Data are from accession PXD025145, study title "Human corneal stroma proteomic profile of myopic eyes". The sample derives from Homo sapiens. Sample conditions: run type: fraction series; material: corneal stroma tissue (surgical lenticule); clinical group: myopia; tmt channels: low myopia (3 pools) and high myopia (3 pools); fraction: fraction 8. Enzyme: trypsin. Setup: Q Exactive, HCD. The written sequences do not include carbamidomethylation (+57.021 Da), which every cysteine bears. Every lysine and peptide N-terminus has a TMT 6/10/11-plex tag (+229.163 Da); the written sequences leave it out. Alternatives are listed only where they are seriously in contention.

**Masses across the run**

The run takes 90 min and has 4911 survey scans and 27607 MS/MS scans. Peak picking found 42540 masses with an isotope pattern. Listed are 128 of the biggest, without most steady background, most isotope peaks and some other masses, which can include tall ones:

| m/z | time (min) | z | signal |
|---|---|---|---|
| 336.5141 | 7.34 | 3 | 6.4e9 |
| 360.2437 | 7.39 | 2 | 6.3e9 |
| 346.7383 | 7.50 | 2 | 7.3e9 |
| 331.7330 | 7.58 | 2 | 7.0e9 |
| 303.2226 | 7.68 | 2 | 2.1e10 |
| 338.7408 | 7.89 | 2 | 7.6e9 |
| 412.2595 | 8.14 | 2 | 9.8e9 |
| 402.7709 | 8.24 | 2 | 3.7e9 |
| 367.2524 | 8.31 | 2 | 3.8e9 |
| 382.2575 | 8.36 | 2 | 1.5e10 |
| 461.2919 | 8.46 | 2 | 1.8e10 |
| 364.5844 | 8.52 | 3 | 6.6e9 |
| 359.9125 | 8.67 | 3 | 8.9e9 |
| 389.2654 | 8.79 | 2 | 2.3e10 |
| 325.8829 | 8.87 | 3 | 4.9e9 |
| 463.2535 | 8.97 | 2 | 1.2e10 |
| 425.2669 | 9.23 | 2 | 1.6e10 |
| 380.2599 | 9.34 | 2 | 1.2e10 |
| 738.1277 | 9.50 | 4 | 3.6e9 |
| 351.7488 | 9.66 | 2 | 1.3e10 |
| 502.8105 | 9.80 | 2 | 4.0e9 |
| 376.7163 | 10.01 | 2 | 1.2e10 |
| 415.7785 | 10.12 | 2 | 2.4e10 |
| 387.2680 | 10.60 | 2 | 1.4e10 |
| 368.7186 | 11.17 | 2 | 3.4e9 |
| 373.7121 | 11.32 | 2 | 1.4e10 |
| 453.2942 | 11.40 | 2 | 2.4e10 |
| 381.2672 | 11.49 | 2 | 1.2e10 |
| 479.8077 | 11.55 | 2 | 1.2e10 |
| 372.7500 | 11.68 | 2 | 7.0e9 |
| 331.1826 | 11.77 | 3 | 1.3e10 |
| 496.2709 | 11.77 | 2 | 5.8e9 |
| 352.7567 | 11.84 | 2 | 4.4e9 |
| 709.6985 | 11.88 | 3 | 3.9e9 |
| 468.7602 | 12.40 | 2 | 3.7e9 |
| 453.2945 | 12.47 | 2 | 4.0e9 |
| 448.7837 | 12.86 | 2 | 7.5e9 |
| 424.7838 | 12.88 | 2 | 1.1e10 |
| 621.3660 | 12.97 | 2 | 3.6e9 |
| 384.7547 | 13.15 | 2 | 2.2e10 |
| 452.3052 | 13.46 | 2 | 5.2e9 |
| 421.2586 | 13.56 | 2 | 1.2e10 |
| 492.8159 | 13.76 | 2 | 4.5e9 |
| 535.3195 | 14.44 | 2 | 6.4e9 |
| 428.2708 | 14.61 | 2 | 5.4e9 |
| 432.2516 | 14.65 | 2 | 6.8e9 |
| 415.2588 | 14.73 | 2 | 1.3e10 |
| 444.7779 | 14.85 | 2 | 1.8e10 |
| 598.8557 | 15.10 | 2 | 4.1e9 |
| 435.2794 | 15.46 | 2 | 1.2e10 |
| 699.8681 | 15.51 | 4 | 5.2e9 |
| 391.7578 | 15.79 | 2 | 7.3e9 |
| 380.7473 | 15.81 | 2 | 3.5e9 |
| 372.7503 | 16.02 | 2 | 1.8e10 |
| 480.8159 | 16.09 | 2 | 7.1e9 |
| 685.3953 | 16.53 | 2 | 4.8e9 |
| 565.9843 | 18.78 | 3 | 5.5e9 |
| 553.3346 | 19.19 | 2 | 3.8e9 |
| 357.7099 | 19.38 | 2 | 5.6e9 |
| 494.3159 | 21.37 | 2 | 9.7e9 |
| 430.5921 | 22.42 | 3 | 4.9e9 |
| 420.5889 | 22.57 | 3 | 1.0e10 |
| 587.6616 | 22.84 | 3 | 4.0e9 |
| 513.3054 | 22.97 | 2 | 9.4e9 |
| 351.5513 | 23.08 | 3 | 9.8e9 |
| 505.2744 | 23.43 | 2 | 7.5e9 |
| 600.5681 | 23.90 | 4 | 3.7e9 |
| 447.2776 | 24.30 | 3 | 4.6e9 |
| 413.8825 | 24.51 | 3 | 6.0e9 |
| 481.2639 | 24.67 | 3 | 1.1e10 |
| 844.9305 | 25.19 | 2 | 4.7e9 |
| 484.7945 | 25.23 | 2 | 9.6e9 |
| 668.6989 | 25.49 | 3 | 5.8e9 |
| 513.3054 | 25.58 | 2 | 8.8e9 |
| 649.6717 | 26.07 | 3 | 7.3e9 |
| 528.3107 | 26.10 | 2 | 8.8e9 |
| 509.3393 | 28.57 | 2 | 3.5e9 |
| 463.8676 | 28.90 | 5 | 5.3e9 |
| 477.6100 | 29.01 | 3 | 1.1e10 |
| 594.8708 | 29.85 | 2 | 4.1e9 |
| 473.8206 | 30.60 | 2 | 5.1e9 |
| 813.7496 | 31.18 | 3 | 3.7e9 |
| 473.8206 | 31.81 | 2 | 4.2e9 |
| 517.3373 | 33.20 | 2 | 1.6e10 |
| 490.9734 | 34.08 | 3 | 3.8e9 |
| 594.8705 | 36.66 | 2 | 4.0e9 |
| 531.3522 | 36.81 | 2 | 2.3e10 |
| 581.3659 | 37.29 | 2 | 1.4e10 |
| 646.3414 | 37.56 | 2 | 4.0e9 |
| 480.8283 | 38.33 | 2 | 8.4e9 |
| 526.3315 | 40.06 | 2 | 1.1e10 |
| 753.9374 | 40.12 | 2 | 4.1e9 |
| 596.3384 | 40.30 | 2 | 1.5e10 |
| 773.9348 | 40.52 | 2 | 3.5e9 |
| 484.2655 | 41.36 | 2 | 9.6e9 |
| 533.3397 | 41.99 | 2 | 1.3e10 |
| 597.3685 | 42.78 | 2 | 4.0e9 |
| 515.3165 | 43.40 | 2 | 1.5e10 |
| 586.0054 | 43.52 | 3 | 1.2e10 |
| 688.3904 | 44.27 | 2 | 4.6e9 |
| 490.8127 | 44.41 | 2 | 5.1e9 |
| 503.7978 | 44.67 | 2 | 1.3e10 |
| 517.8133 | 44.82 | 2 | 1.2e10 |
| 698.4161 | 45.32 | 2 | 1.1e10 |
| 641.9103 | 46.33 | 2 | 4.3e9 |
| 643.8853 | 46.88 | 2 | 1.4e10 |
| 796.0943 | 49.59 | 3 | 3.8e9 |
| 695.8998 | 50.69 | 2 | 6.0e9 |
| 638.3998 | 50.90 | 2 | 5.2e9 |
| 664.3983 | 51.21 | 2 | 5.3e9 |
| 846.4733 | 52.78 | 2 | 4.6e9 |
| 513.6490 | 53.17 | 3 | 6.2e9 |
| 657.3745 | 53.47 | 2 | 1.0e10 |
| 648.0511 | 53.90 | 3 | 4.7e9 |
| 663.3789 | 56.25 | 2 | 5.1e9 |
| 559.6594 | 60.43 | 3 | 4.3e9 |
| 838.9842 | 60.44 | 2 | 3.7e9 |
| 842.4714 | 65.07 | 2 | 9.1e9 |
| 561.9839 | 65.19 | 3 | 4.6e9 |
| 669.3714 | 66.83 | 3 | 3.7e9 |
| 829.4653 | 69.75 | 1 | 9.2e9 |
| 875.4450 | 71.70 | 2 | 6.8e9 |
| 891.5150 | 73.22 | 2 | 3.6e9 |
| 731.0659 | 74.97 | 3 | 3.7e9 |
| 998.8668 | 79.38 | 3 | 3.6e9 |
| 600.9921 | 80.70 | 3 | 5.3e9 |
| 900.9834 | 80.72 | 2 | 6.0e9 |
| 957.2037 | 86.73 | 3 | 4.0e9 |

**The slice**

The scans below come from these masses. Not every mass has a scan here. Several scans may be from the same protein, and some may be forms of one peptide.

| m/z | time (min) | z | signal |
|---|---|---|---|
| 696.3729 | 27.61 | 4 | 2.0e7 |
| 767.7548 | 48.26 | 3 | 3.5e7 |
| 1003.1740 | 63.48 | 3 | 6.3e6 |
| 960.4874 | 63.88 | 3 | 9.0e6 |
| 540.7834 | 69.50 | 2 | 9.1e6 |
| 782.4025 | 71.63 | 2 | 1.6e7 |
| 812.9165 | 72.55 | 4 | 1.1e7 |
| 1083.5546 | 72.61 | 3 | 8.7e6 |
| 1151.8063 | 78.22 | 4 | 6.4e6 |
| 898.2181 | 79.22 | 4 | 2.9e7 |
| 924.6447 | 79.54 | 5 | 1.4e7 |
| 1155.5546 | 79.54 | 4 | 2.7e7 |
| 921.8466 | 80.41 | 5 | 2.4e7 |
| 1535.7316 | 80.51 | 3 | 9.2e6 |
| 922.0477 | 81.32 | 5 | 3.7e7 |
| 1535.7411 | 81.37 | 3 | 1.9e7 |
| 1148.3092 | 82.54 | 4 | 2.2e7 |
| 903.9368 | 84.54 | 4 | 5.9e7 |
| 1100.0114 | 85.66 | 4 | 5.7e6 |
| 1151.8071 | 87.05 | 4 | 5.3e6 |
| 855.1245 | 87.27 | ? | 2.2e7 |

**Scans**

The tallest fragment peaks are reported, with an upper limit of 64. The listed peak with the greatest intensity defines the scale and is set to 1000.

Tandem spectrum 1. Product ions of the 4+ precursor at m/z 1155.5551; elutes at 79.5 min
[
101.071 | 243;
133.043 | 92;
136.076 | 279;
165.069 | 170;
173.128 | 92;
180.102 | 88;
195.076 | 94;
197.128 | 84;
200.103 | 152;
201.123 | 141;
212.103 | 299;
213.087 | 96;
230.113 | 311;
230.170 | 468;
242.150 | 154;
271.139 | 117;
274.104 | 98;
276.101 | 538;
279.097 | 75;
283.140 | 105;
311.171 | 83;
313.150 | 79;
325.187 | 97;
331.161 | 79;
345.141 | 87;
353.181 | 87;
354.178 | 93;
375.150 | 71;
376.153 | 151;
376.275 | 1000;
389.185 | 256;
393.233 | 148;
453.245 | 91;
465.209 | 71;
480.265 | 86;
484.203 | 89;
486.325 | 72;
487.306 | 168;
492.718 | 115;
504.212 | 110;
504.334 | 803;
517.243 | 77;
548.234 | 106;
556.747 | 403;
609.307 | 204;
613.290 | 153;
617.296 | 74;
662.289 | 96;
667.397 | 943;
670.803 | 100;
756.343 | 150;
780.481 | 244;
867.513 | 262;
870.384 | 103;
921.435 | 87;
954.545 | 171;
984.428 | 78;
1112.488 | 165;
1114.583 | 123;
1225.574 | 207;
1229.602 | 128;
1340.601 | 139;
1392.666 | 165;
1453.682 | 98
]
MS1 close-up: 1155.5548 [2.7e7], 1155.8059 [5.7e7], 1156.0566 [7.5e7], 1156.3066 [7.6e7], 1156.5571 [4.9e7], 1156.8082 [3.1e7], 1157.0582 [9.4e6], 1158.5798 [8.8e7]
Proposed peptide: YSEM(ox)NNQIDIM(ox)QLQAAQTVTQTSADAIYDCSSLYQK [confident, 99%]
Protein: Angiopoietin-related protein 7 (ANGPTL7, O43827)
Fragment ions: {"101.07": "immonium Q", "133.04": "immonium C(cam)", "136.08": "immonium Y", "173.13": "int TV-CO", "200.10": "int QA", "201.12": "int TV", "212.10": "int QT-H2O", "230.11": "int QT", "230.17": "intact tag", "242.15": "int QI", "271.14": "int QAA", "274.10": "int SAD", "276.10": "int M(ox)Q", "279.10": "int YD", "313.15": "int TQT-H2O", "331.16": "int TQT", "345.14": "int SADA", "375.15": "int TSAD", "376.15": "int DIM(ox)", "376.28": "y1", "389.19": "int IM(ox)Q", "393.23": "b1", "480.27": "b2", "486.33": "y2-H2O", "487.31": "y2-NH3", "504.21": "int DIM(ox)Q", "504.33": "y2", "517.24": "int M(ox)QLQ", "609.31": "b3", "667.40": "y3", "756.34": "b4", "780.48": "y4", "867.51": "y5", "870.38": "b5", "954.55": "y6", "984.43": "b6", "1112.49": "b7", "1114.58": "y7", "1225.57": "b8", "1229.60": "y8", "1340.60": "b9", "1392.67": "y9", "1453.68": "b10"}

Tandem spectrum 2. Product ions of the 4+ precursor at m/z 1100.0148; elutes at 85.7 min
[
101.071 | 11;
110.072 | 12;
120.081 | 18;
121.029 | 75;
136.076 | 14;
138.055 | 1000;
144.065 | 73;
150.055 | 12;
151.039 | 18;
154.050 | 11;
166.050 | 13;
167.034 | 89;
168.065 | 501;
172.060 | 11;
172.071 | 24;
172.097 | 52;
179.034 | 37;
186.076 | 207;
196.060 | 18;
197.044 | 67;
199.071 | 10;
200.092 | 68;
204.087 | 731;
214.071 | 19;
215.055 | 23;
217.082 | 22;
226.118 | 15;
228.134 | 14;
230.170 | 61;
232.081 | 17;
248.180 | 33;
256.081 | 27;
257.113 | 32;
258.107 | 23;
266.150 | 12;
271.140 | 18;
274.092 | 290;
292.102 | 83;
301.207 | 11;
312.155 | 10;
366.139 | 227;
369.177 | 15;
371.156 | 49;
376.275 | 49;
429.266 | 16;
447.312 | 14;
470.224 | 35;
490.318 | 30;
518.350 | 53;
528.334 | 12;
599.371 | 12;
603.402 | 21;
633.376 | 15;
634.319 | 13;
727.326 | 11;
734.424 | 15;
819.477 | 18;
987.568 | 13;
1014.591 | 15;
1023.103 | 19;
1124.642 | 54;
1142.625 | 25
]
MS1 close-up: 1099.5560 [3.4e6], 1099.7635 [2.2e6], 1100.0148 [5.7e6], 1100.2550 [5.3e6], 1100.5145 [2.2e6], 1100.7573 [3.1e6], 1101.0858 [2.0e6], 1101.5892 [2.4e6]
Proposed peptide: AQVANLSSLLSELNK carrying about 2352 Da of N-glycan of unsettled composition [probable, 90%]
Protein: Angiopoietin-related protein 7 (ANGPTL7, O43827)
Fragment ions: {"101.07": "immonium Q", "138.06": "oxonium HexNAc fragment", "144.07": "oxonium HexNAc fragment", "168.07": "oxonium HexNAc-2H2O", "186.08": "oxonium HexNAc-H2O", "199.07": "int SE-H2O", "204.09": "oxonium HexNAc", "217.08": "int SE", "228.13": "int QV", "230.17": "intact tag", "274.09": "oxonium NeuAc-H2O", "292.10": "oxonium NeuAc", "301.21": "b1", "366.14": "oxonium HexHexNAc", "376.28": "y1", "429.27": "b2", "490.32": "y2", "528.33": "b3", "599.37": "b4", "603.40": "y3", "819.48": "y5", "1023.10": "Y0 2+", "1124.64": "Y1 2+"}

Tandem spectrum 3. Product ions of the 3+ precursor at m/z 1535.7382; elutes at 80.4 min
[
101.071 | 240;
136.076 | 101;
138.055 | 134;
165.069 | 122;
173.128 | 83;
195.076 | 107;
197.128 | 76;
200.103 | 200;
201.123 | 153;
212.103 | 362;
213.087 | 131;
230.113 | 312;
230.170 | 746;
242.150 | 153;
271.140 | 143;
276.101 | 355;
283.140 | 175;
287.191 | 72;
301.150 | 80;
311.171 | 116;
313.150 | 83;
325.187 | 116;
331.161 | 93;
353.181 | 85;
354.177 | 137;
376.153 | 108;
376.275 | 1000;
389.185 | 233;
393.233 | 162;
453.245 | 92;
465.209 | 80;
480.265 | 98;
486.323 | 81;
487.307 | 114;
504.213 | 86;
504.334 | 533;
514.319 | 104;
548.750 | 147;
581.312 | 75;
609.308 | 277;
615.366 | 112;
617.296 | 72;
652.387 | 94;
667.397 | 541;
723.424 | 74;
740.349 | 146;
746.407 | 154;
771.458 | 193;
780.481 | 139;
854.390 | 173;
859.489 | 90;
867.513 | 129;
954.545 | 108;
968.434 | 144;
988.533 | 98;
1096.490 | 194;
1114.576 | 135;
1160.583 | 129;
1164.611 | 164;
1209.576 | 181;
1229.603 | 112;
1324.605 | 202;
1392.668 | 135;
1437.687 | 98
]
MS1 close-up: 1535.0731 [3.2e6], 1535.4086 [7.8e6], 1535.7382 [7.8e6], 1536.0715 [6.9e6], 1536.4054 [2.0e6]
Proposed peptide: YSEMNNQIDIM(ox)QLQAAQTVTQTSADAIYDCSSLYQK isolated at M+2 [likely, 65%]; else YSEMNNQIDIM(ox)QLQ(deam)AAQTVTQTSADAIYDCSSLYQK isolated at M+1 [unlikely, 10%]; else YSEMNNQIDIM(ox)QLQAAQTVTQ(deam)TSADAIYDCSSLYQK isolated at M+1 [unlikely, 10%]; else YSEMNNQIDIM(ox)QLQAAQ(deam)TVTQTSADAIYDCSSLYQK isolated at M+1 [unlikely, 10%]
A deamidated peptide is hard to tell from a heavier isotope of the unmodified one.
Protein: Angiopoietin-related protein 7 (ANGPTL7, O43827)
Fragment ions under the best match: {"101.07": "immonium Q", "136.08": "immonium Y", "173.13": "int TV-CO", "200.10": "int QA", "201.12": "int TV", "212.10": "int QT-H2O", "230.11": "int QT", "230.17": "intact tag", "242.15": "int QI", "271.14": "int QAA", "276.10": "int M(ox)Q", "283.14": "int AQT-H2O", "301.15": "int AQT", "313.15": "int TQT-H2O", "331.16": "int TQT", "376.15": "int DIM(ox)", "376.28": "y1", "389.19": "int IM(ox)Q", "393.23": "b1", "480.27": "b2", "486.32": "y2-H2O", "487.31": "y2-NH3", "504.21": "int DIM(ox)Q", "504.33": "y2", "581.31": "a3", "609.31": "b3", "667.40": "y3", "740.35": "b4", "780.48": "y4", "854.39": "b5", "867.51": "y5", "954.55": "y6", "968.43": "b6", "1096.49": "b7", "1114.58": "y7", "1209.58": "b8", "1229.60": "y8", "1324.61": "b9", "1392.67": "y9", "1437.69": "b10"}

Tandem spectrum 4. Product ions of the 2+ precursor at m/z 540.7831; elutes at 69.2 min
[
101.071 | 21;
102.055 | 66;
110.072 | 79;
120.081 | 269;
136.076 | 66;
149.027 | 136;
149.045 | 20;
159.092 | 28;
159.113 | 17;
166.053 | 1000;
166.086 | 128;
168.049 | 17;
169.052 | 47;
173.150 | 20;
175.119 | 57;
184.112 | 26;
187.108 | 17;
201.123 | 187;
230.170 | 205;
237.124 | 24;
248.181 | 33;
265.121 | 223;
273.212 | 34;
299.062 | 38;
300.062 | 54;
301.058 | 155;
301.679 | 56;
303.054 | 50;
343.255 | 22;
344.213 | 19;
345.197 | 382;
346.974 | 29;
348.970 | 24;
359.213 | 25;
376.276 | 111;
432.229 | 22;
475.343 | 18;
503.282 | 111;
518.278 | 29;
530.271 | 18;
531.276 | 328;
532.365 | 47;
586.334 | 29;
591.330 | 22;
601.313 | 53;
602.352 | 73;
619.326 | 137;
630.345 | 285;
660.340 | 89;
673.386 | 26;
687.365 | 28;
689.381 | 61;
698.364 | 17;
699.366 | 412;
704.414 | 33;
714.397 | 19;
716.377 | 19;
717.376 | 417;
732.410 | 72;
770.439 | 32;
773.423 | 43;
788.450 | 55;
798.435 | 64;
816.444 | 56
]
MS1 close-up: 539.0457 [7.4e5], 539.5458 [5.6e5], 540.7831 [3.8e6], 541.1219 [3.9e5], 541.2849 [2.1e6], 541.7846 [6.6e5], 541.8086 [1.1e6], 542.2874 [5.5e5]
Proposed peptide: DWVSVVM(ox) [confident, 99%]
Protein: Angiopoietin-related protein 7 (ANGPTL7, O43827)
Fragment ions: {"102.06": "y1-CH4SO", "159.09": "immonium W", "159.11": "int VS-CO", "166.05": "y1", "187.11": "int VS", "201.12": "y2-CH4SO", "230.17": "intact tag", "265.12": "y2", "345.20": "b1", "503.28": "a2", "531.28": "b2", "602.35": "a3", "630.35": "b3", "689.38": "a4", "699.37": "b4-H2O", "717.38": "b4", "788.45": "a5", "798.44": "b5-H2O", "816.44": "b5"}

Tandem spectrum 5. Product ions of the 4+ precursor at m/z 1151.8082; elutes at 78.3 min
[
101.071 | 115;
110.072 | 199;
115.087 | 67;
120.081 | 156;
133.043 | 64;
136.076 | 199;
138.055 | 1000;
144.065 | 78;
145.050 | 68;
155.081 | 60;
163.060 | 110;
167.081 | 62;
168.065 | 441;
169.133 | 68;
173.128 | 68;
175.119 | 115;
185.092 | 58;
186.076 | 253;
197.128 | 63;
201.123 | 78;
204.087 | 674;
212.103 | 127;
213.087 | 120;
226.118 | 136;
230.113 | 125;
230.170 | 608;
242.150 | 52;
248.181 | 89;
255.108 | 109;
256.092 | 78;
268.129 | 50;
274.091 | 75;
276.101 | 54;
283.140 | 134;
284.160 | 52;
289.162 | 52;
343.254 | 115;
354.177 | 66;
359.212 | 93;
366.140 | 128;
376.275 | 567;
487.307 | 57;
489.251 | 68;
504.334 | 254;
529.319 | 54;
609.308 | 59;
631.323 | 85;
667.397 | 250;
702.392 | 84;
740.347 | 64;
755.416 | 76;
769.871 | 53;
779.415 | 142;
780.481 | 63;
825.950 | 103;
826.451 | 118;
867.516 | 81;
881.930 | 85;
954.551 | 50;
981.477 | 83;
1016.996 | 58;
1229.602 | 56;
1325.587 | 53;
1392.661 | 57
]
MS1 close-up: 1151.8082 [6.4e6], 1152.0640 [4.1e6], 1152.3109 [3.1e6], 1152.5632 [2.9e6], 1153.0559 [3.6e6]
Proposed peptide: YSEMNNQIDIM(ox)QLQAAQTVTQTSADAIYDCSSLYQK isolated at M+1 [possible, 50%]; else YSEMN(deam)NQIDIM(ox)QLQAAQTVTQTSADAIYDCSSLYQK [unlikely, 15%]; else YSEMNN(deam)QIDIM(ox)QLQAAQTVTQTSADAIYDCSSLYQK [unlikely, 15%]
A deamidated peptide is hard to tell from a heavier isotope of the unmodified one.
Protein: Angiopoietin-related protein 7 (ANGPTL7, O43827), if the peptide is right
Fragment ions under the best match: {"101.07": "immonium Q", "133.04": "immonium C(cam)", "136.08": "immonium Y", "230.17": "intact tag", "376.28": "y1", "487.31": "y2-NH3", "504.33": "y2", "609.31": "b3", "667.40": "y3", "740.35": "b4", "780.48": "y4", "867.52": "y5", "881.93": "y13 2+", "954.55": "y6", "1229.60": "y8", "1392.66": "y9"}

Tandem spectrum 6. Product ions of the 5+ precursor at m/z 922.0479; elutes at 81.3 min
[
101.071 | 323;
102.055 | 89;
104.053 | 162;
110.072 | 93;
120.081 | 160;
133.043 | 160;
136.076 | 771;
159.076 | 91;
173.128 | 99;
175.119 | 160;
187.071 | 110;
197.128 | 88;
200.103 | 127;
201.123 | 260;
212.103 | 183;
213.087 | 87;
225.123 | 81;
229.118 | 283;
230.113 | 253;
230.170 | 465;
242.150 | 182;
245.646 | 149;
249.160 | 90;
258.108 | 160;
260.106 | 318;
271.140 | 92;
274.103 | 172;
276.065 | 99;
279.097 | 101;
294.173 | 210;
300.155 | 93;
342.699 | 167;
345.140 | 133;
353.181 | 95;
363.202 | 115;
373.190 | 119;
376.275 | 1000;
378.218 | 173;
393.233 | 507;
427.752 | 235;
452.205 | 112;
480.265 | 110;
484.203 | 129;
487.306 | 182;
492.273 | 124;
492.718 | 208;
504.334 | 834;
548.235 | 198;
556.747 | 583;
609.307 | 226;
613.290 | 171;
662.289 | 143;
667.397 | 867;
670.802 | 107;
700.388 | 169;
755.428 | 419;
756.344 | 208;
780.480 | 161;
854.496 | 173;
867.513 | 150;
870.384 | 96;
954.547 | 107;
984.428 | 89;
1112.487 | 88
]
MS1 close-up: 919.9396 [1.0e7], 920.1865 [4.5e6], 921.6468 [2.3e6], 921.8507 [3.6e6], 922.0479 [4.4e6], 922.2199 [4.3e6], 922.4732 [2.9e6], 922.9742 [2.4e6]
Proposed peptide: YSEM(ox)NNQIDIMQLQAAQTVTQTSADAIYDCSSLYQK isolated at M+3 [probable, 85%]
Protein: Angiopoietin-related protein 7 (ANGPTL7, O43827)
Fragment ions: {"101.07": "immonium Q", "102.06": "immonium E", "104.05": "immonium M", "133.04": "immonium C(cam)", "136.08": "immonium Y", "230.17": "intact tag", "258.11": "int ADA", "271.14": "int QAA", "274.10": "int SAD", "300.16": "int DAI", "345.14": "int SADA", "373.19": "int IMQ", "376.28": "y1", "393.23": "b1", "480.27": "b2", "487.31": "y2-NH3", "504.33": "y2", "609.31": "b3", "667.40": "y3", "756.34": "b4", "780.48": "y4", "867.51": "y5", "870.38": "b5", "954.55": "y6", "984.43": "b6", "1112.49": "b7"}

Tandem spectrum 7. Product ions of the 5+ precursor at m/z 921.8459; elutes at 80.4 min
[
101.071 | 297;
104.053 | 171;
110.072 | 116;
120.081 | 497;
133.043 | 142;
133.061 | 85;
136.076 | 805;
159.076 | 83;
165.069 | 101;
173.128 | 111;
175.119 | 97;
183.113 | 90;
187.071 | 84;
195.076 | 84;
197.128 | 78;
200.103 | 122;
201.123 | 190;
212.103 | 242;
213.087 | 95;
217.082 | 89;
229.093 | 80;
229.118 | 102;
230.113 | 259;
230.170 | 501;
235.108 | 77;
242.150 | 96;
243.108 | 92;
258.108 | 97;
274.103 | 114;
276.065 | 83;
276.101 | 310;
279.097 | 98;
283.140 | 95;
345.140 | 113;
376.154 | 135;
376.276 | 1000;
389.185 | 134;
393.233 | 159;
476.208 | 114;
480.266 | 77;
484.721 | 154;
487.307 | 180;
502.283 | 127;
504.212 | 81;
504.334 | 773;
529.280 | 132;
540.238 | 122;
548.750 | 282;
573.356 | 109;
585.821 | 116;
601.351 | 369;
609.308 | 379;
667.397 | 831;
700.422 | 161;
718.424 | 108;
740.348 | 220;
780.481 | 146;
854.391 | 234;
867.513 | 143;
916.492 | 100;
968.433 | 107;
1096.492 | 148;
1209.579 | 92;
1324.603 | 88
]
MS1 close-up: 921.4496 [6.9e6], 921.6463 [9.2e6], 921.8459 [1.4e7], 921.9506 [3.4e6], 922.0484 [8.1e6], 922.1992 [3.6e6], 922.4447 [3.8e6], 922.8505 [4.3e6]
Proposed peptide: YSEMNNQIDIM(ox)QLQAAQTVTQTSADAIYDCSSLYQK isolated at M+2 [likely, 65%]; else YSEMNNQIDIM(ox)QLQ(deam)AAQTVTQTSADAIYDCSSLYQK isolated at M+1 [unlikely, 5%]; else YSEMNNQIDIM(ox)QLQAAQ(deam)TVTQTSADAIYDCSSLYQK isolated at M+1 [unlikely, 5%]; else YSEMNNQIDIM(ox)Q(deam)LQAAQTVTQTSADAIYDCSSLYQK isolated at M+1 [unlikely, 5%]
A deamidated peptide is hard to tell from a heavier isotope of the unmodified one.
Protein: Angiopoietin-related protein 7 (ANGPTL7, O43827)
Fragment ions under the best match: {"101.07": "immonium Q", "104.05": "immonium M", "133.04": "immonium C(cam)", "136.08": "immonium Y", "159.08": "int SA", "173.13": "int TV-CO", "183.11": "int TV-H2O", "187.07": "int AD", "200.10": "int QA", "201.12": "int TV", "212.10": "int QT-H2O", "217.08": "int SE", "229.09": "int NN", "229.12": "int ID", "230.11": "int QT", "230.17": "intact tag", "242.15": "int QI", "243.11": "int NQ", "258.11": "int ADA", "274.10": "int SAD", "276.07": "int DC", "276.10": "int M(ox)Q", "279.10": "int YD", "345.14": "int SADA", "376.15": "int DIM(ox)", "376.28": "y1", "389.19": "int IM(ox)Q", "393.23": "b1", "480.27": "b2", "487.31": "y2-NH3", "504.21": "int DIM(ox)Q", "504.33": "y2", "609.31": "b3", "667.40": "y3", "740.35": "b4", "780.48": "y4", "854.39": "b5", "867.51": "y5", "968.43": "b6", "1096.49": "b7", "1209.58": "b8", "1324.60": "b9"}

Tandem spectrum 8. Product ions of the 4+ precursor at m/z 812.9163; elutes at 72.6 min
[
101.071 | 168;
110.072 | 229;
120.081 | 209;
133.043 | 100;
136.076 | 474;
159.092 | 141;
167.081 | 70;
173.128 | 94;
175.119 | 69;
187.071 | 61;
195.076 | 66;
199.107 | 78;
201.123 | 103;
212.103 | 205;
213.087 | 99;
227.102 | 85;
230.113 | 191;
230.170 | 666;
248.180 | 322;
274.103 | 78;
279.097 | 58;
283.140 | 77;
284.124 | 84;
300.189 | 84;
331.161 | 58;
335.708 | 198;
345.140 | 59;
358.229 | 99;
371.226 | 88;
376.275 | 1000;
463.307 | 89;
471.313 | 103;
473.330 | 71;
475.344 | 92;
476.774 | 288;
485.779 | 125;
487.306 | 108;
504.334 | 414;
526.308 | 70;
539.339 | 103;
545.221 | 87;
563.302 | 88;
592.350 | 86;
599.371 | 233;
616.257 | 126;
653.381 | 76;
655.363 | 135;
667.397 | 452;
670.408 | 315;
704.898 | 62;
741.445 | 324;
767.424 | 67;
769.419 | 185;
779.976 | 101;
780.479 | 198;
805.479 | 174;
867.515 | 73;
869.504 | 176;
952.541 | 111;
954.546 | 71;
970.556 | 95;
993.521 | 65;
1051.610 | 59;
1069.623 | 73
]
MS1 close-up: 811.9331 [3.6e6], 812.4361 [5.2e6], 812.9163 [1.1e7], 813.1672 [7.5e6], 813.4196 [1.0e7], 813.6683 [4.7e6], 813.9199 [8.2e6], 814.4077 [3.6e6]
Relative to scan 1, the neutral mass is about 1370.56 Da lighter. The peaks in common include scan 1's y1, y2, y3, y4, y5 and y6.
Proposed peptide: QLQAAQTVTQTSADAIYDCSSLYQK [confident, 99%]
Protein: Angiopoietin-related protein 7 (ANGPTL7, O43827)
Fragment ions: {"101.07": "immonium Q", "133.04": "immonium C(cam)", "136.08": "immonium Y", "173.13": "int TV-CO", "187.07": "int AD", "201.12": "int TV", "212.10": "int QT-H2O", "230.11": "int QT", "230.17": "intact tag", "274.10": "int SAD", "279.10": "int YD", "331.16": "int TQT", "345.14": "int SADA", "358.23": "b1", "376.28": "y1", "471.31": "b2", "487.31": "y2-NH3", "504.33": "y2", "599.37": "b3", "653.38": "b4-NH3", "667.40": "y3", "670.41": "b4", "741.45": "b5", "780.48": "y4", "867.52": "y5", "869.50": "b6", "952.54": "b7-H2O", "954.55": "y6", "970.56": "b7", "1051.61": "b8-H2O", "1069.62": "b8"}

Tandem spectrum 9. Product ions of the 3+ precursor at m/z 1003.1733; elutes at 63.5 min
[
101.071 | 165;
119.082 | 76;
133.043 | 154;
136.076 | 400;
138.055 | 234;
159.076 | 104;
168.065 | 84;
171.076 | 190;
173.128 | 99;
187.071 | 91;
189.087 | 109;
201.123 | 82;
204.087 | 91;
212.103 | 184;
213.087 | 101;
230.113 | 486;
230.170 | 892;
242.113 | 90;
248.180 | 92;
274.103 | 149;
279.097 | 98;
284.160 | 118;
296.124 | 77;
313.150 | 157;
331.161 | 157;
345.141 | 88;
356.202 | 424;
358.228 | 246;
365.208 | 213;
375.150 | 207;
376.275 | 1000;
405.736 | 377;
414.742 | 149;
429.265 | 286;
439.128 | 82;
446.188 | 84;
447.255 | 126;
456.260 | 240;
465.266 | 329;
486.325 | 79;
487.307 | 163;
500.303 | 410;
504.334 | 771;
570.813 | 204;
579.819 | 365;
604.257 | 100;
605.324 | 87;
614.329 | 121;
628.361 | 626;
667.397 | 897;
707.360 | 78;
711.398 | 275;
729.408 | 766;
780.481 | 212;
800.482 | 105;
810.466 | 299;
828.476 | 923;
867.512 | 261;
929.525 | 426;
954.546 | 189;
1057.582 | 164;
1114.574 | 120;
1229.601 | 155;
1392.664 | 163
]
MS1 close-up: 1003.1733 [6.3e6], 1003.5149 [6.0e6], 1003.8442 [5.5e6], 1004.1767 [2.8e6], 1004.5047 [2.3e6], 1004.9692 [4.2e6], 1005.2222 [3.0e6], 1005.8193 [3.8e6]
Against scan 8, the neutral mass is about 241.14 Da lighter. The peaks in common include scan 8's b1, y1, y2, y3, y4, y5 and y6. Moved by the same mass: scan 8's b4 to 429.27 (b2 here), b5 to 500.30 (b3 here), b6 to 628.36 (b4 here), b7 to 729.41 (b5 here), b8 to 828.48 (b6 here).
Proposed peptide: QAAQTVTQTSADAIYDCSSLYQK [confident, 99%]
Protein: Angiopoietin-related protein 7 (ANGPTL7, O43827)
Fragment ions: {"101.07": "immonium Q", "133.04": "immonium C(cam)", "136.08": "immonium Y", "159.08": "int SA", "171.08": "int TS-H2O", "173.13": "int TV-CO", "187.07": "int AD", "189.09": "int TS", "201.12": "int TV", "212.10": "int QT-H2O", "230.11": "int QT", "230.17": "intact tag", "274.10": "int SAD", "279.10": "int YD", "313.15": "int TQT-H2O", "331.16": "int TQT", "345.14": "int SADA", "358.23": "b1", "375.15": "int TSAD", "376.28": "y1", "429.27": "b2", "439.13": "int YDC", "486.33": "y2-H2O", "487.31": "y2-NH3", "500.30": "b3", "504.33": "y2", "628.36": "b4", "667.40": "y3", "711.40": "b5-H2O", "729.41": "b5", "780.48": "y4", "800.48": "a6", "810.47": "b6-H2O", "828.48": "b6", "867.51": "y5", "929.53": "b7", "954.55": "y6", "1057.58": "b8", "1114.57": "y7", "1229.60": "y8", "1392.66": "y9"}

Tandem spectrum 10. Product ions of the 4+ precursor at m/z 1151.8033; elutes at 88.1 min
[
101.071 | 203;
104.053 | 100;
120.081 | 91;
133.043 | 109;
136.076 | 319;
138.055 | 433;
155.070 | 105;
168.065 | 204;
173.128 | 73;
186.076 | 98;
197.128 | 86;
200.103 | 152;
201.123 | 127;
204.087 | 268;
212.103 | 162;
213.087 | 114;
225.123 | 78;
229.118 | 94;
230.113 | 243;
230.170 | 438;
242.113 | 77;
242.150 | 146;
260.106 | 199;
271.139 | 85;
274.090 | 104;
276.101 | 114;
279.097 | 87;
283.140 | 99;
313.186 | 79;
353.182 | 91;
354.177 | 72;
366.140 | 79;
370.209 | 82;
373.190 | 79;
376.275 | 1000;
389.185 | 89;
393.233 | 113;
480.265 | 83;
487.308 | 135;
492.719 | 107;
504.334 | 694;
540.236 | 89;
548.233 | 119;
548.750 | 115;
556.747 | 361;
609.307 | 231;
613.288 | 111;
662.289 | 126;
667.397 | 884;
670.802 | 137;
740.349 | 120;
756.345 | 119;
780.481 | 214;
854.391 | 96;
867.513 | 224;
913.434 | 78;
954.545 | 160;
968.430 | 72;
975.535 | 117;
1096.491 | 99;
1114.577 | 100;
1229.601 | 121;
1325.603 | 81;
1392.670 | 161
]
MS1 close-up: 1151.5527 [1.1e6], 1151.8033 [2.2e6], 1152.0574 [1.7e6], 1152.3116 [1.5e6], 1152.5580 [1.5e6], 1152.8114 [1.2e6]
Proposed peptide: YSEMNNQIDIM(ox)QLQAAQTVTQTSADAIYDCSSLYQK isolated at M+1 [likely, 70%]; else YSEM(ox)NNQIDIMQLQAAQTVTQTSADAIYDCSSLYQK isolated at M+1 [unlikely, 5%]
These differ only in where the modification sits.
Protein: Angiopoietin-related protein 7 (ANGPTL7, O43827), if the peptide is right
Fragment ions under the best match: {"101.07": "immonium Q", "104.05": "immonium M", "133.04": "immonium C(cam)", "136.08": "immonium Y", "173.13": "int TV-CO", "200.10": "int QA", "201.12": "int TV", "212.10": "int QT-H2O", "229.12": "int ID", "230.11": "int QT", "230.17": "intact tag", "242.15": "int QI", "271.14": "int QAA", "276.10": "int M(ox)Q", "279.10": "int YD", "313.19": "int LQA", "370.21": "int QLQ", "376.28": "y1", "389.19": "int IM(ox)Q", "393.23": "b1", "480.27": "b2", "487.31": "y2-NH3", "504.33": "y2", "609.31": "b3", "667.40": "y3", "740.35": "b4", "780.48": "y4", "854.39": "b5", "867.51": "y5", "954.55": "y6", "968.43": "b6", "1096.49": "b7", "1114.58": "y7", "1229.60": "y8", "1392.67": "y9"}

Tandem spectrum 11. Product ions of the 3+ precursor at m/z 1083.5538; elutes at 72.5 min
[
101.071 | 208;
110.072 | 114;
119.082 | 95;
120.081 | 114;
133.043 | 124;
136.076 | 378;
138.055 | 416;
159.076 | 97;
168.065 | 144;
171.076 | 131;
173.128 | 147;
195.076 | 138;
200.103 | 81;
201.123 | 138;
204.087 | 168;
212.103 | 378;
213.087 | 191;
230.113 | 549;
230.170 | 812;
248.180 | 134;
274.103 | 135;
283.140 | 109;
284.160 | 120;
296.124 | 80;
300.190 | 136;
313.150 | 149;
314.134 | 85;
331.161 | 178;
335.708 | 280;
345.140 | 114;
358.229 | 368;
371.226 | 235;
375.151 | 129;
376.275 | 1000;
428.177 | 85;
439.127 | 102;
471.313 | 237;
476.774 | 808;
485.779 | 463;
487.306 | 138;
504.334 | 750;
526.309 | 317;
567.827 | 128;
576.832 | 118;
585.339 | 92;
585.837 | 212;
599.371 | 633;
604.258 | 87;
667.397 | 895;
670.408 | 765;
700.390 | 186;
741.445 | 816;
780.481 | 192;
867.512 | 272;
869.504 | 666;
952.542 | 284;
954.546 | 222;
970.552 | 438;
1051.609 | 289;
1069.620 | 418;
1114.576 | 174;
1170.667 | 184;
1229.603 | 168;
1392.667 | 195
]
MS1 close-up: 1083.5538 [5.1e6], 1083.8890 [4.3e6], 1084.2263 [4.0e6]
Same neutral mass as scan 8, at another charge and at about the same time. The peaks in common include that scan's b7, b8, y1, y2, y3, y4, y5 and y6.
Proposed peptide: QLQAAQTVTQTSADAIYDCSSLYQK [confident, 99%]
Protein: Angiopoietin-related protein 7 (ANGPTL7, O43827)
Fragment ions: {"101.07": "immonium Q", "133.04": "immonium C(cam)", "136.08": "immonium Y", "159.08": "int SA", "173.13": "int TV-CO", "200.10": "int QA", "201.12": "int TV", "212.10": "int QT-H2O", "230.11": "int QT", "230.17": "intact tag", "274.10": "int SAD", "313.15": "int TQT-H2O", "331.16": "int TQT", "345.14": "int SADA", "358.23": "b1", "375.15": "int TSAD", "376.28": "y1", "439.13": "int YDC", "471.31": "b2", "487.31": "y2-NH3", "504.33": "y2", "599.37": "b3", "667.40": "y3", "670.41": "b4", "741.45": "b5", "780.48": "y4", "867.51": "y5", "869.50": "b6", "952.54": "b7-H2O", "954.55": "y6", "970.55": "b7", "1051.61": "b8-H2O", "1069.62": "b8", "1114.58": "y7", "1170.67": "b9", "1229.60": "y8", "1392.67": "y9"}

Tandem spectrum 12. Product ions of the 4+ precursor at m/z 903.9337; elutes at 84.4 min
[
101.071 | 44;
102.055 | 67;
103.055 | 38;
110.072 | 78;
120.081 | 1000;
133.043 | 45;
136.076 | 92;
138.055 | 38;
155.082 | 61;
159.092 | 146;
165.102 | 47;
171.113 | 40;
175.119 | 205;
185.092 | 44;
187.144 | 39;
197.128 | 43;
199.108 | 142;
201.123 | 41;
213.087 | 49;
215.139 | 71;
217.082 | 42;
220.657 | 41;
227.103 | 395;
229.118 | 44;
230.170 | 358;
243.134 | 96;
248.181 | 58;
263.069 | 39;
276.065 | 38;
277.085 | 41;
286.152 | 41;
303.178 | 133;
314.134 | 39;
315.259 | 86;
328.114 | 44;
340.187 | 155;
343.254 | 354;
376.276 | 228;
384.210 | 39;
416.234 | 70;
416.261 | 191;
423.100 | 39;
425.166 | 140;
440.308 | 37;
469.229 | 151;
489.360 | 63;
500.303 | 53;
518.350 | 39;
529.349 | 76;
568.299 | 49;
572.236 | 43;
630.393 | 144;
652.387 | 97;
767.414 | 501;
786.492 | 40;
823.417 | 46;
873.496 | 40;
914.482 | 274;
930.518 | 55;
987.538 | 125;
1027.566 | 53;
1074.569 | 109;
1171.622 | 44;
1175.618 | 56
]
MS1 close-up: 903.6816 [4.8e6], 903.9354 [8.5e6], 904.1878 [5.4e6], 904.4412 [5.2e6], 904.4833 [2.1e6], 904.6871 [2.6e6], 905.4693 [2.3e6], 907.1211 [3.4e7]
Proposed peptide: LPPDDFLGSPELEVFCDM(ox)ETSGGGWTIIQR isolated at M+1 [likely, 80%]; else LPPDDFLGSP(ox)ELEVFCDMETSGGGWTIIQR isolated at M+1 [unlikely, 15%]
These differ only in where the modification sits.
Protein: Angiopoietin-related protein 7 (ANGPTL7, O43827)
Fragment ions under the best match: {"101.07": "immonium Q", "102.06": "immonium E", "120.08": "immonium F", "133.04": "immonium C(cam)", "159.09": "immonium W", "171.11": "int LG", "175.12": "y1", "185.09": "int SP", "187.14": "int TI-CO", "197.13": "int TI-H2O", "199.11": "int PE-CO", "201.12": "int EV-CO", "213.09": "int PD", "215.14": "int TI", "227.10": "int PE", "229.12": "int EV", "230.17": "intact tag", "243.13": "int EL", "263.07": "int DM(ox)", "276.07": "int CD", "277.09": "int M(ox)E", "286.15": "y2-NH3", "303.18": "y2", "314.13": "int SPE", "315.26": "a1", "328.11": "int PDD", "340.19": "int PEL", "343.25": "b1", "416.26": "y3", "423.10": "int CDM(ox)", "425.17": "int PPDD", "440.31": "b2", "469.23": "int PELE", "529.35": "y4", "568.30": "int PELEV", "572.24": "int PPDDF", "630.39": "y5", "652.39": "b4", "767.41": "b5", "873.50": "y7", "914.48": "b6", "930.52": "y8", "987.54": "y9", "1027.57": "b7", "1074.57": "y10", "1171.62": "b9", "1175.62": "y11"}

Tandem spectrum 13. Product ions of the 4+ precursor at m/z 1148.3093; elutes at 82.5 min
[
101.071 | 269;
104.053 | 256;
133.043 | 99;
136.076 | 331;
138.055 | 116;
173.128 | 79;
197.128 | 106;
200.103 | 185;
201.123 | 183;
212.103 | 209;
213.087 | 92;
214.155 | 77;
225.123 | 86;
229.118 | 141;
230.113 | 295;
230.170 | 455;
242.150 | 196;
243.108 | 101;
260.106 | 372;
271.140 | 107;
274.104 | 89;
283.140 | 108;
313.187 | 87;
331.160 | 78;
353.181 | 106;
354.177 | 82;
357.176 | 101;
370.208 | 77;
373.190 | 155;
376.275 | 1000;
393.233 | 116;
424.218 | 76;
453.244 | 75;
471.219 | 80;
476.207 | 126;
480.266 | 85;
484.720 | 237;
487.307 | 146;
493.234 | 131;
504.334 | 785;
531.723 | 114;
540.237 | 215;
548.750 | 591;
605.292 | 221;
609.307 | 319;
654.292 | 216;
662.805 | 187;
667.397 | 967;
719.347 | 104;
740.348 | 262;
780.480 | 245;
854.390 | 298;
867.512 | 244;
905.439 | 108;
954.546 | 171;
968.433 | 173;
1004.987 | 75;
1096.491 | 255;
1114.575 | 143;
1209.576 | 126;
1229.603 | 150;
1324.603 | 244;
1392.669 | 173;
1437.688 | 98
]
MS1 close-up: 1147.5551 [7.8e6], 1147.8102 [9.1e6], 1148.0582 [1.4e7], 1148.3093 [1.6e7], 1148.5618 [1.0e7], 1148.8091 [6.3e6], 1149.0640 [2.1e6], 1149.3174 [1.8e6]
Proposed peptide: YSEMNNQIDIMQLQAAQTVTQTSADAIYDCSSLYQK isolated at M+3 [probable, 95%]
Protein: Angiopoietin-related protein 7 (ANGPTL7, O43827)
Fragment ions: {"101.07": "immonium Q", "104.05": "immonium M", "133.04": "immonium C(cam)", "136.08": "immonium Y", "173.13": "int TV-CO", "200.10": "int QA", "201.12": "int TV", "212.10": "int QT-H2O", "214.16": "int QI-CO", "229.12": "int ID", "230.11": "int QT", "230.17": "intact tag", "242.15": "int QI", "243.11": "int NQ", "260.11": "int MQ", "271.14": "int QAA", "274.10": "int SAD", "313.19": "int LQA", "331.16": "int TQT", "357.18": "int QID", "370.21": "int QLQ", "373.19": "int IMQ", "376.28": "y1", "393.23": "b1", "471.22": "int NQID", "480.27": "b2", "487.31": "y2-NH3", "504.33": "y2", "609.31": "b3", "667.40": "y3", "740.35": "b4", "780.48": "y4", "854.39": "b5", "867.51": "y5", "954.55": "y6", "968.43": "b6", "1096.49": "b7", "1114.58": "y7", "1209.58": "b8", "1229.60": "y8", "1324.60": "b9", "1392.67": "y9", "1437.69": "b10"}

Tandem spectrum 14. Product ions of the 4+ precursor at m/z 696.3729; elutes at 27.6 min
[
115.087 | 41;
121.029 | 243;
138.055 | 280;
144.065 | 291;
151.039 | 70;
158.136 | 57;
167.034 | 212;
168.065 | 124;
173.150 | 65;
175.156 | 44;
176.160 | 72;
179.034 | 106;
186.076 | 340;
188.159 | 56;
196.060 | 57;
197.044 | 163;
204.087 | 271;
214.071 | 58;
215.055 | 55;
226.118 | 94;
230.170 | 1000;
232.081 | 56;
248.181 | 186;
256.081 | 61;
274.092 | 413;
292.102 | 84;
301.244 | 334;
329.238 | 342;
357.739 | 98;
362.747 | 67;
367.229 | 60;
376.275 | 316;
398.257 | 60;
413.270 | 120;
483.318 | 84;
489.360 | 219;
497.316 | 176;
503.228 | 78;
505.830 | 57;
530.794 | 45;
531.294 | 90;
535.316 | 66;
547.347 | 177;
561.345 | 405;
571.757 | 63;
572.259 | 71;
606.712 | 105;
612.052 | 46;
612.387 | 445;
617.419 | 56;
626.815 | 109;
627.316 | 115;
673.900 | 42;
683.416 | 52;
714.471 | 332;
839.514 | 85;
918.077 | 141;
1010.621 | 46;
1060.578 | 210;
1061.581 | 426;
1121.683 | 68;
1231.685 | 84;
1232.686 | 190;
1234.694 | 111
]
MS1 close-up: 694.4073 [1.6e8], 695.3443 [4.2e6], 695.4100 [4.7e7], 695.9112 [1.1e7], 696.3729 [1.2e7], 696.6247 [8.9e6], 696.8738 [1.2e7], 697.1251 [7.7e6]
Proposed peptide: HKT(O-HexNAc1Hex1NeuAc2)PAQPQLK [probable, 90%]
Protein: Angiopoietin-related protein 7 (ANGPTL7, O43827)
Fragment ions: {"138.06": "oxonium HexNAc fragment", "144.07": "oxonium HexNAc fragment", "168.07": "oxonium HexNAc-2H2O", "186.08": "oxonium HexNAc-H2O", "204.09": "oxonium HexNAc", "226.12": "int QP", "230.17": "intact tag", "274.09": "oxonium NeuAc-H2O", "292.10": "oxonium NeuAc", "357.74": "y4 2+", "362.75": "b2 2+", "367.23": "b1", "376.28": "y1", "413.27": "b3 2+", "489.36": "y2", "497.32": "b5 2+", "561.35": "b6 2+", "612.39": "Y0 3+", "617.42": "y3", "673.90": "b8 2+", "714.47": "y4", "918.08": "Y0 2+", "1010.62": "y7", "1121.68": "b6"}

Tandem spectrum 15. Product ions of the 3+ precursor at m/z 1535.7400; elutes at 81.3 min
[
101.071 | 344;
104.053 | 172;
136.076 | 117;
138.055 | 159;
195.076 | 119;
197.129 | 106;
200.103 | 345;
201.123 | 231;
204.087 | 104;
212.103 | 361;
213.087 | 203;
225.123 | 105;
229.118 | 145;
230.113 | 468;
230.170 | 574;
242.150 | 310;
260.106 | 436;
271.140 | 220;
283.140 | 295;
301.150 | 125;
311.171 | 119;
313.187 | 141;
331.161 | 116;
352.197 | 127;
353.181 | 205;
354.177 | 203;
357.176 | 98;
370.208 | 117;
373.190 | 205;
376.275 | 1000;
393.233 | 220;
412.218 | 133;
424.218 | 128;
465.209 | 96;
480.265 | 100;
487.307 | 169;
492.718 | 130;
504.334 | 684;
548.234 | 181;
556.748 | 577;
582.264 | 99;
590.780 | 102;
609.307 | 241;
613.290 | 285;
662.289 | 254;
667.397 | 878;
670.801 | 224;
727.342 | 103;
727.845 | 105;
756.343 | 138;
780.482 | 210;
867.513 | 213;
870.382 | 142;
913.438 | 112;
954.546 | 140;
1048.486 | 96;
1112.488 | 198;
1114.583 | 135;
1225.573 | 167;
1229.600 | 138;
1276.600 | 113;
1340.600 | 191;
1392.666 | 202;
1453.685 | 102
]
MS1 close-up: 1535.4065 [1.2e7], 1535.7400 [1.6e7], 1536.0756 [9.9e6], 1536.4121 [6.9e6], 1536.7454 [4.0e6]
Proposed peptide: YSEM(ox)NNQIDIMQLQAAQTVTQTSADAIYDCSSLYQK isolated at M+2 [probable, 95%]
Protein: Angiopoietin-related protein 7 (ANGPTL7, O43827)
Fragment ions: {"101.07": "immonium Q", "104.05": "immonium M", "136.08": "immonium Y", "230.17": "intact tag", "271.14": "int QAA", "283.14": "int AQT-H2O", "301.15": "int AQT", "313.19": "int LQA", "331.16": "int TQT", "357.18": "int QID", "370.21": "int QLQ", "373.19": "int IMQ", "376.28": "y1", "393.23": "b1", "480.27": "b2", "487.31": "y2-NH3", "504.33": "y2", "609.31": "b3", "667.40": "y3", "756.34": "b4", "780.48": "y4", "867.51": "y5", "870.38": "b5", "954.55": "y6", "1048.49": "b7-CH4SO", "1112.49": "b7", "1114.58": "y7", "1225.57": "b8", "1229.60": "y8", "1276.60": "b9-CH4SO", "1340.60": "b9", "1392.67": "y9", "1453.69": "b10"}

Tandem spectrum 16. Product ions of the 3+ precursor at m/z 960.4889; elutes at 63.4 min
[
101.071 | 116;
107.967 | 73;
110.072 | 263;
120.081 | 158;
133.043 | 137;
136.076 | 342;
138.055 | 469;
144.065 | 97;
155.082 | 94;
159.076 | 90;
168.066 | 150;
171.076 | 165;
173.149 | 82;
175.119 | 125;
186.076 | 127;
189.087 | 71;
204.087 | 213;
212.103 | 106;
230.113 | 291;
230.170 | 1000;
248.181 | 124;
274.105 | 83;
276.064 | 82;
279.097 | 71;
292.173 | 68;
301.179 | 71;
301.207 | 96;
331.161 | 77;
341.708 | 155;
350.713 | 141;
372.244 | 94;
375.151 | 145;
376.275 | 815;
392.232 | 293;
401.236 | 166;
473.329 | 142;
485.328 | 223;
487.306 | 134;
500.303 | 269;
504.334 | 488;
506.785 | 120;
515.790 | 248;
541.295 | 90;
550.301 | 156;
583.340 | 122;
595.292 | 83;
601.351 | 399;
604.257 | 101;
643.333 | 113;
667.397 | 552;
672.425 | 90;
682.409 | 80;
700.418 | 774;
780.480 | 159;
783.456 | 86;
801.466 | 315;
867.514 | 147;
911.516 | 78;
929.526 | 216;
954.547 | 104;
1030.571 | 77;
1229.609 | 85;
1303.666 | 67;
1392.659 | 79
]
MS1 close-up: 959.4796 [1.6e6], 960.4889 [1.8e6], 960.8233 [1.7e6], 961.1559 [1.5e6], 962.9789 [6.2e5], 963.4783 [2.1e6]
Against scan 9, this peptide measures about 128.05 Da lighter. The peaks in common include that scan's y1, y2, y3, y4, y5, y6, y8 and y9. Shifted by that mass: that scan's b2 to 301.21 (b1 here), b3 to 372.24 (b2 here), b4 to 500.30 (b3 here), b5 to 601.35 (b4 here), b6 to 700.42 (b5 here).
Proposed peptide: AAQTVTQTSADAIYDCSSLYQK [confident, 99%]
Protein: Angiopoietin-related protein 7 (ANGPTL7, O43827)
Fragment ions: {"101.07": "immonium Q", "133.04": "immonium C(cam)", "136.08": "immonium Y", "159.08": "int SA", "171.08": "int TS-H2O", "189.09": "int TS", "212.10": "int QT-H2O", "230.11": "int QT", "230.17": "intact tag", "274.11": "int SAD", "276.06": "int DC", "279.10": "int YD", "301.21": "b1", "331.16": "int TQT", "372.24": "b2", "375.15": "int TSAD", "376.28": "y1", "487.31": "y2-NH3", "500.30": "b3", "504.33": "y2", "583.34": "b4-H2O", "601.35": "b4", "667.40": "y3", "672.43": "a5", "682.41": "b5-H2O", "700.42": "b5", "780.48": "y4", "783.46": "b6-H2O", "801.47": "b6", "867.51": "y5", "911.52": "b7-H2O", "929.53": "b7", "954.55": "y6", "1030.57": "b8", "1229.61": "y8", "1303.67": "b11", "1392.66": "y9"}

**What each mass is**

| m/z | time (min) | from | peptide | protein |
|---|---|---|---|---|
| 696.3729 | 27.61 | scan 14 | HKT(O-HexNAc1Hex1NeuAc2)PAQPQLK | ANGPTL7 |
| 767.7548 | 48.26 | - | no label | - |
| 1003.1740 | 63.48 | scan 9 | QAAQTVTQTSADAIYDCSSLYQK | ANGPTL7 |
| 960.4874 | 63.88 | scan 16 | AAQTVTQTSADAIYDCSSLYQK | ANGPTL7 |
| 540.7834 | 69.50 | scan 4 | DWVSVVM(ox) | ANGPTL7 |
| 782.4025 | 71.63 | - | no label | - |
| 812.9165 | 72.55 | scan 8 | QLQAAQTVTQTSADAIYDCSSLYQK | ANGPTL7 |
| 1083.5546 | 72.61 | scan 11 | QLQAAQTVTQTSADAIYDCSSLYQK | ANGPTL7 |
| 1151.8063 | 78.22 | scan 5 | YSEMNNQIDIM(ox)QLQAAQTVTQTSADAIYDCSSLYQK isolated at M+1 (only a guess) | ANGPTL7, if the peptide is right |
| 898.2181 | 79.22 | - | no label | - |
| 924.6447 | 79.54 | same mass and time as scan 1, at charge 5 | YSEM(ox)NNQIDIM(ox)QLQAAQTVTQTSADAIYDCSSLYQK | ANGPTL7 |
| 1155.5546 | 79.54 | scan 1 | YSEM(ox)NNQIDIM(ox)QLQAAQTVTQTSADAIYDCSSLYQK | ANGPTL7 |
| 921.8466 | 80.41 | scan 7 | YSEMNNQIDIM(ox)QLQAAQTVTQTSADAIYDCSSLYQK isolated at M+2 (uncertain) | ANGPTL7 |
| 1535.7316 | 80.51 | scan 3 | YSEMNNQIDIM(ox)QLQAAQTVTQTSADAIYDCSSLYQK isolated at M+2 (uncertain) | ANGPTL7 |
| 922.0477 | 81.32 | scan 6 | YSEM(ox)NNQIDIMQLQAAQTVTQTSADAIYDCSSLYQK isolated at M+3 | ANGPTL7 |
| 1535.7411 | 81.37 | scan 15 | YSEM(ox)NNQIDIMQLQAAQTVTQTSADAIYDCSSLYQK isolated at M+2 | ANGPTL7 |
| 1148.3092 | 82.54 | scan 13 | YSEMNNQIDIMQLQAAQTVTQTSADAIYDCSSLYQK isolated at M+3 | ANGPTL7 |
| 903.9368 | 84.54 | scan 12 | LPPDDFLGSPELEVFCDM(ox)ETSGGGWTIIQR isolated at M+1 (site uncertain) | ANGPTL7 |
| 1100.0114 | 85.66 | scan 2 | AQVANLSSLLSELNK, glycosylated (about 2352 Da of glycan, composition uncertain) | ANGPTL7 |
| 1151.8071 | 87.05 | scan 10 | YSEMNNQIDIM(ox)QLQAAQTVTQTSADAIYDCSSLYQK isolated at M+1 (uncertain) | ANGPTL7, if the peptide is right |
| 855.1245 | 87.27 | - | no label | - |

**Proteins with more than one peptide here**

- Scans 1, 2, 3, 4, 6, 7, 8, 9, 11, 12, 13, 14, 15 and 16: 8 peptides of Angiopoietin-related protein 7 (ANGPTL7, O43827). These scans cover residues 32-41, 54-68, 73-79, 102-137 and 147-176 of its 346 residues. Scans 5 and 10 may belong here too.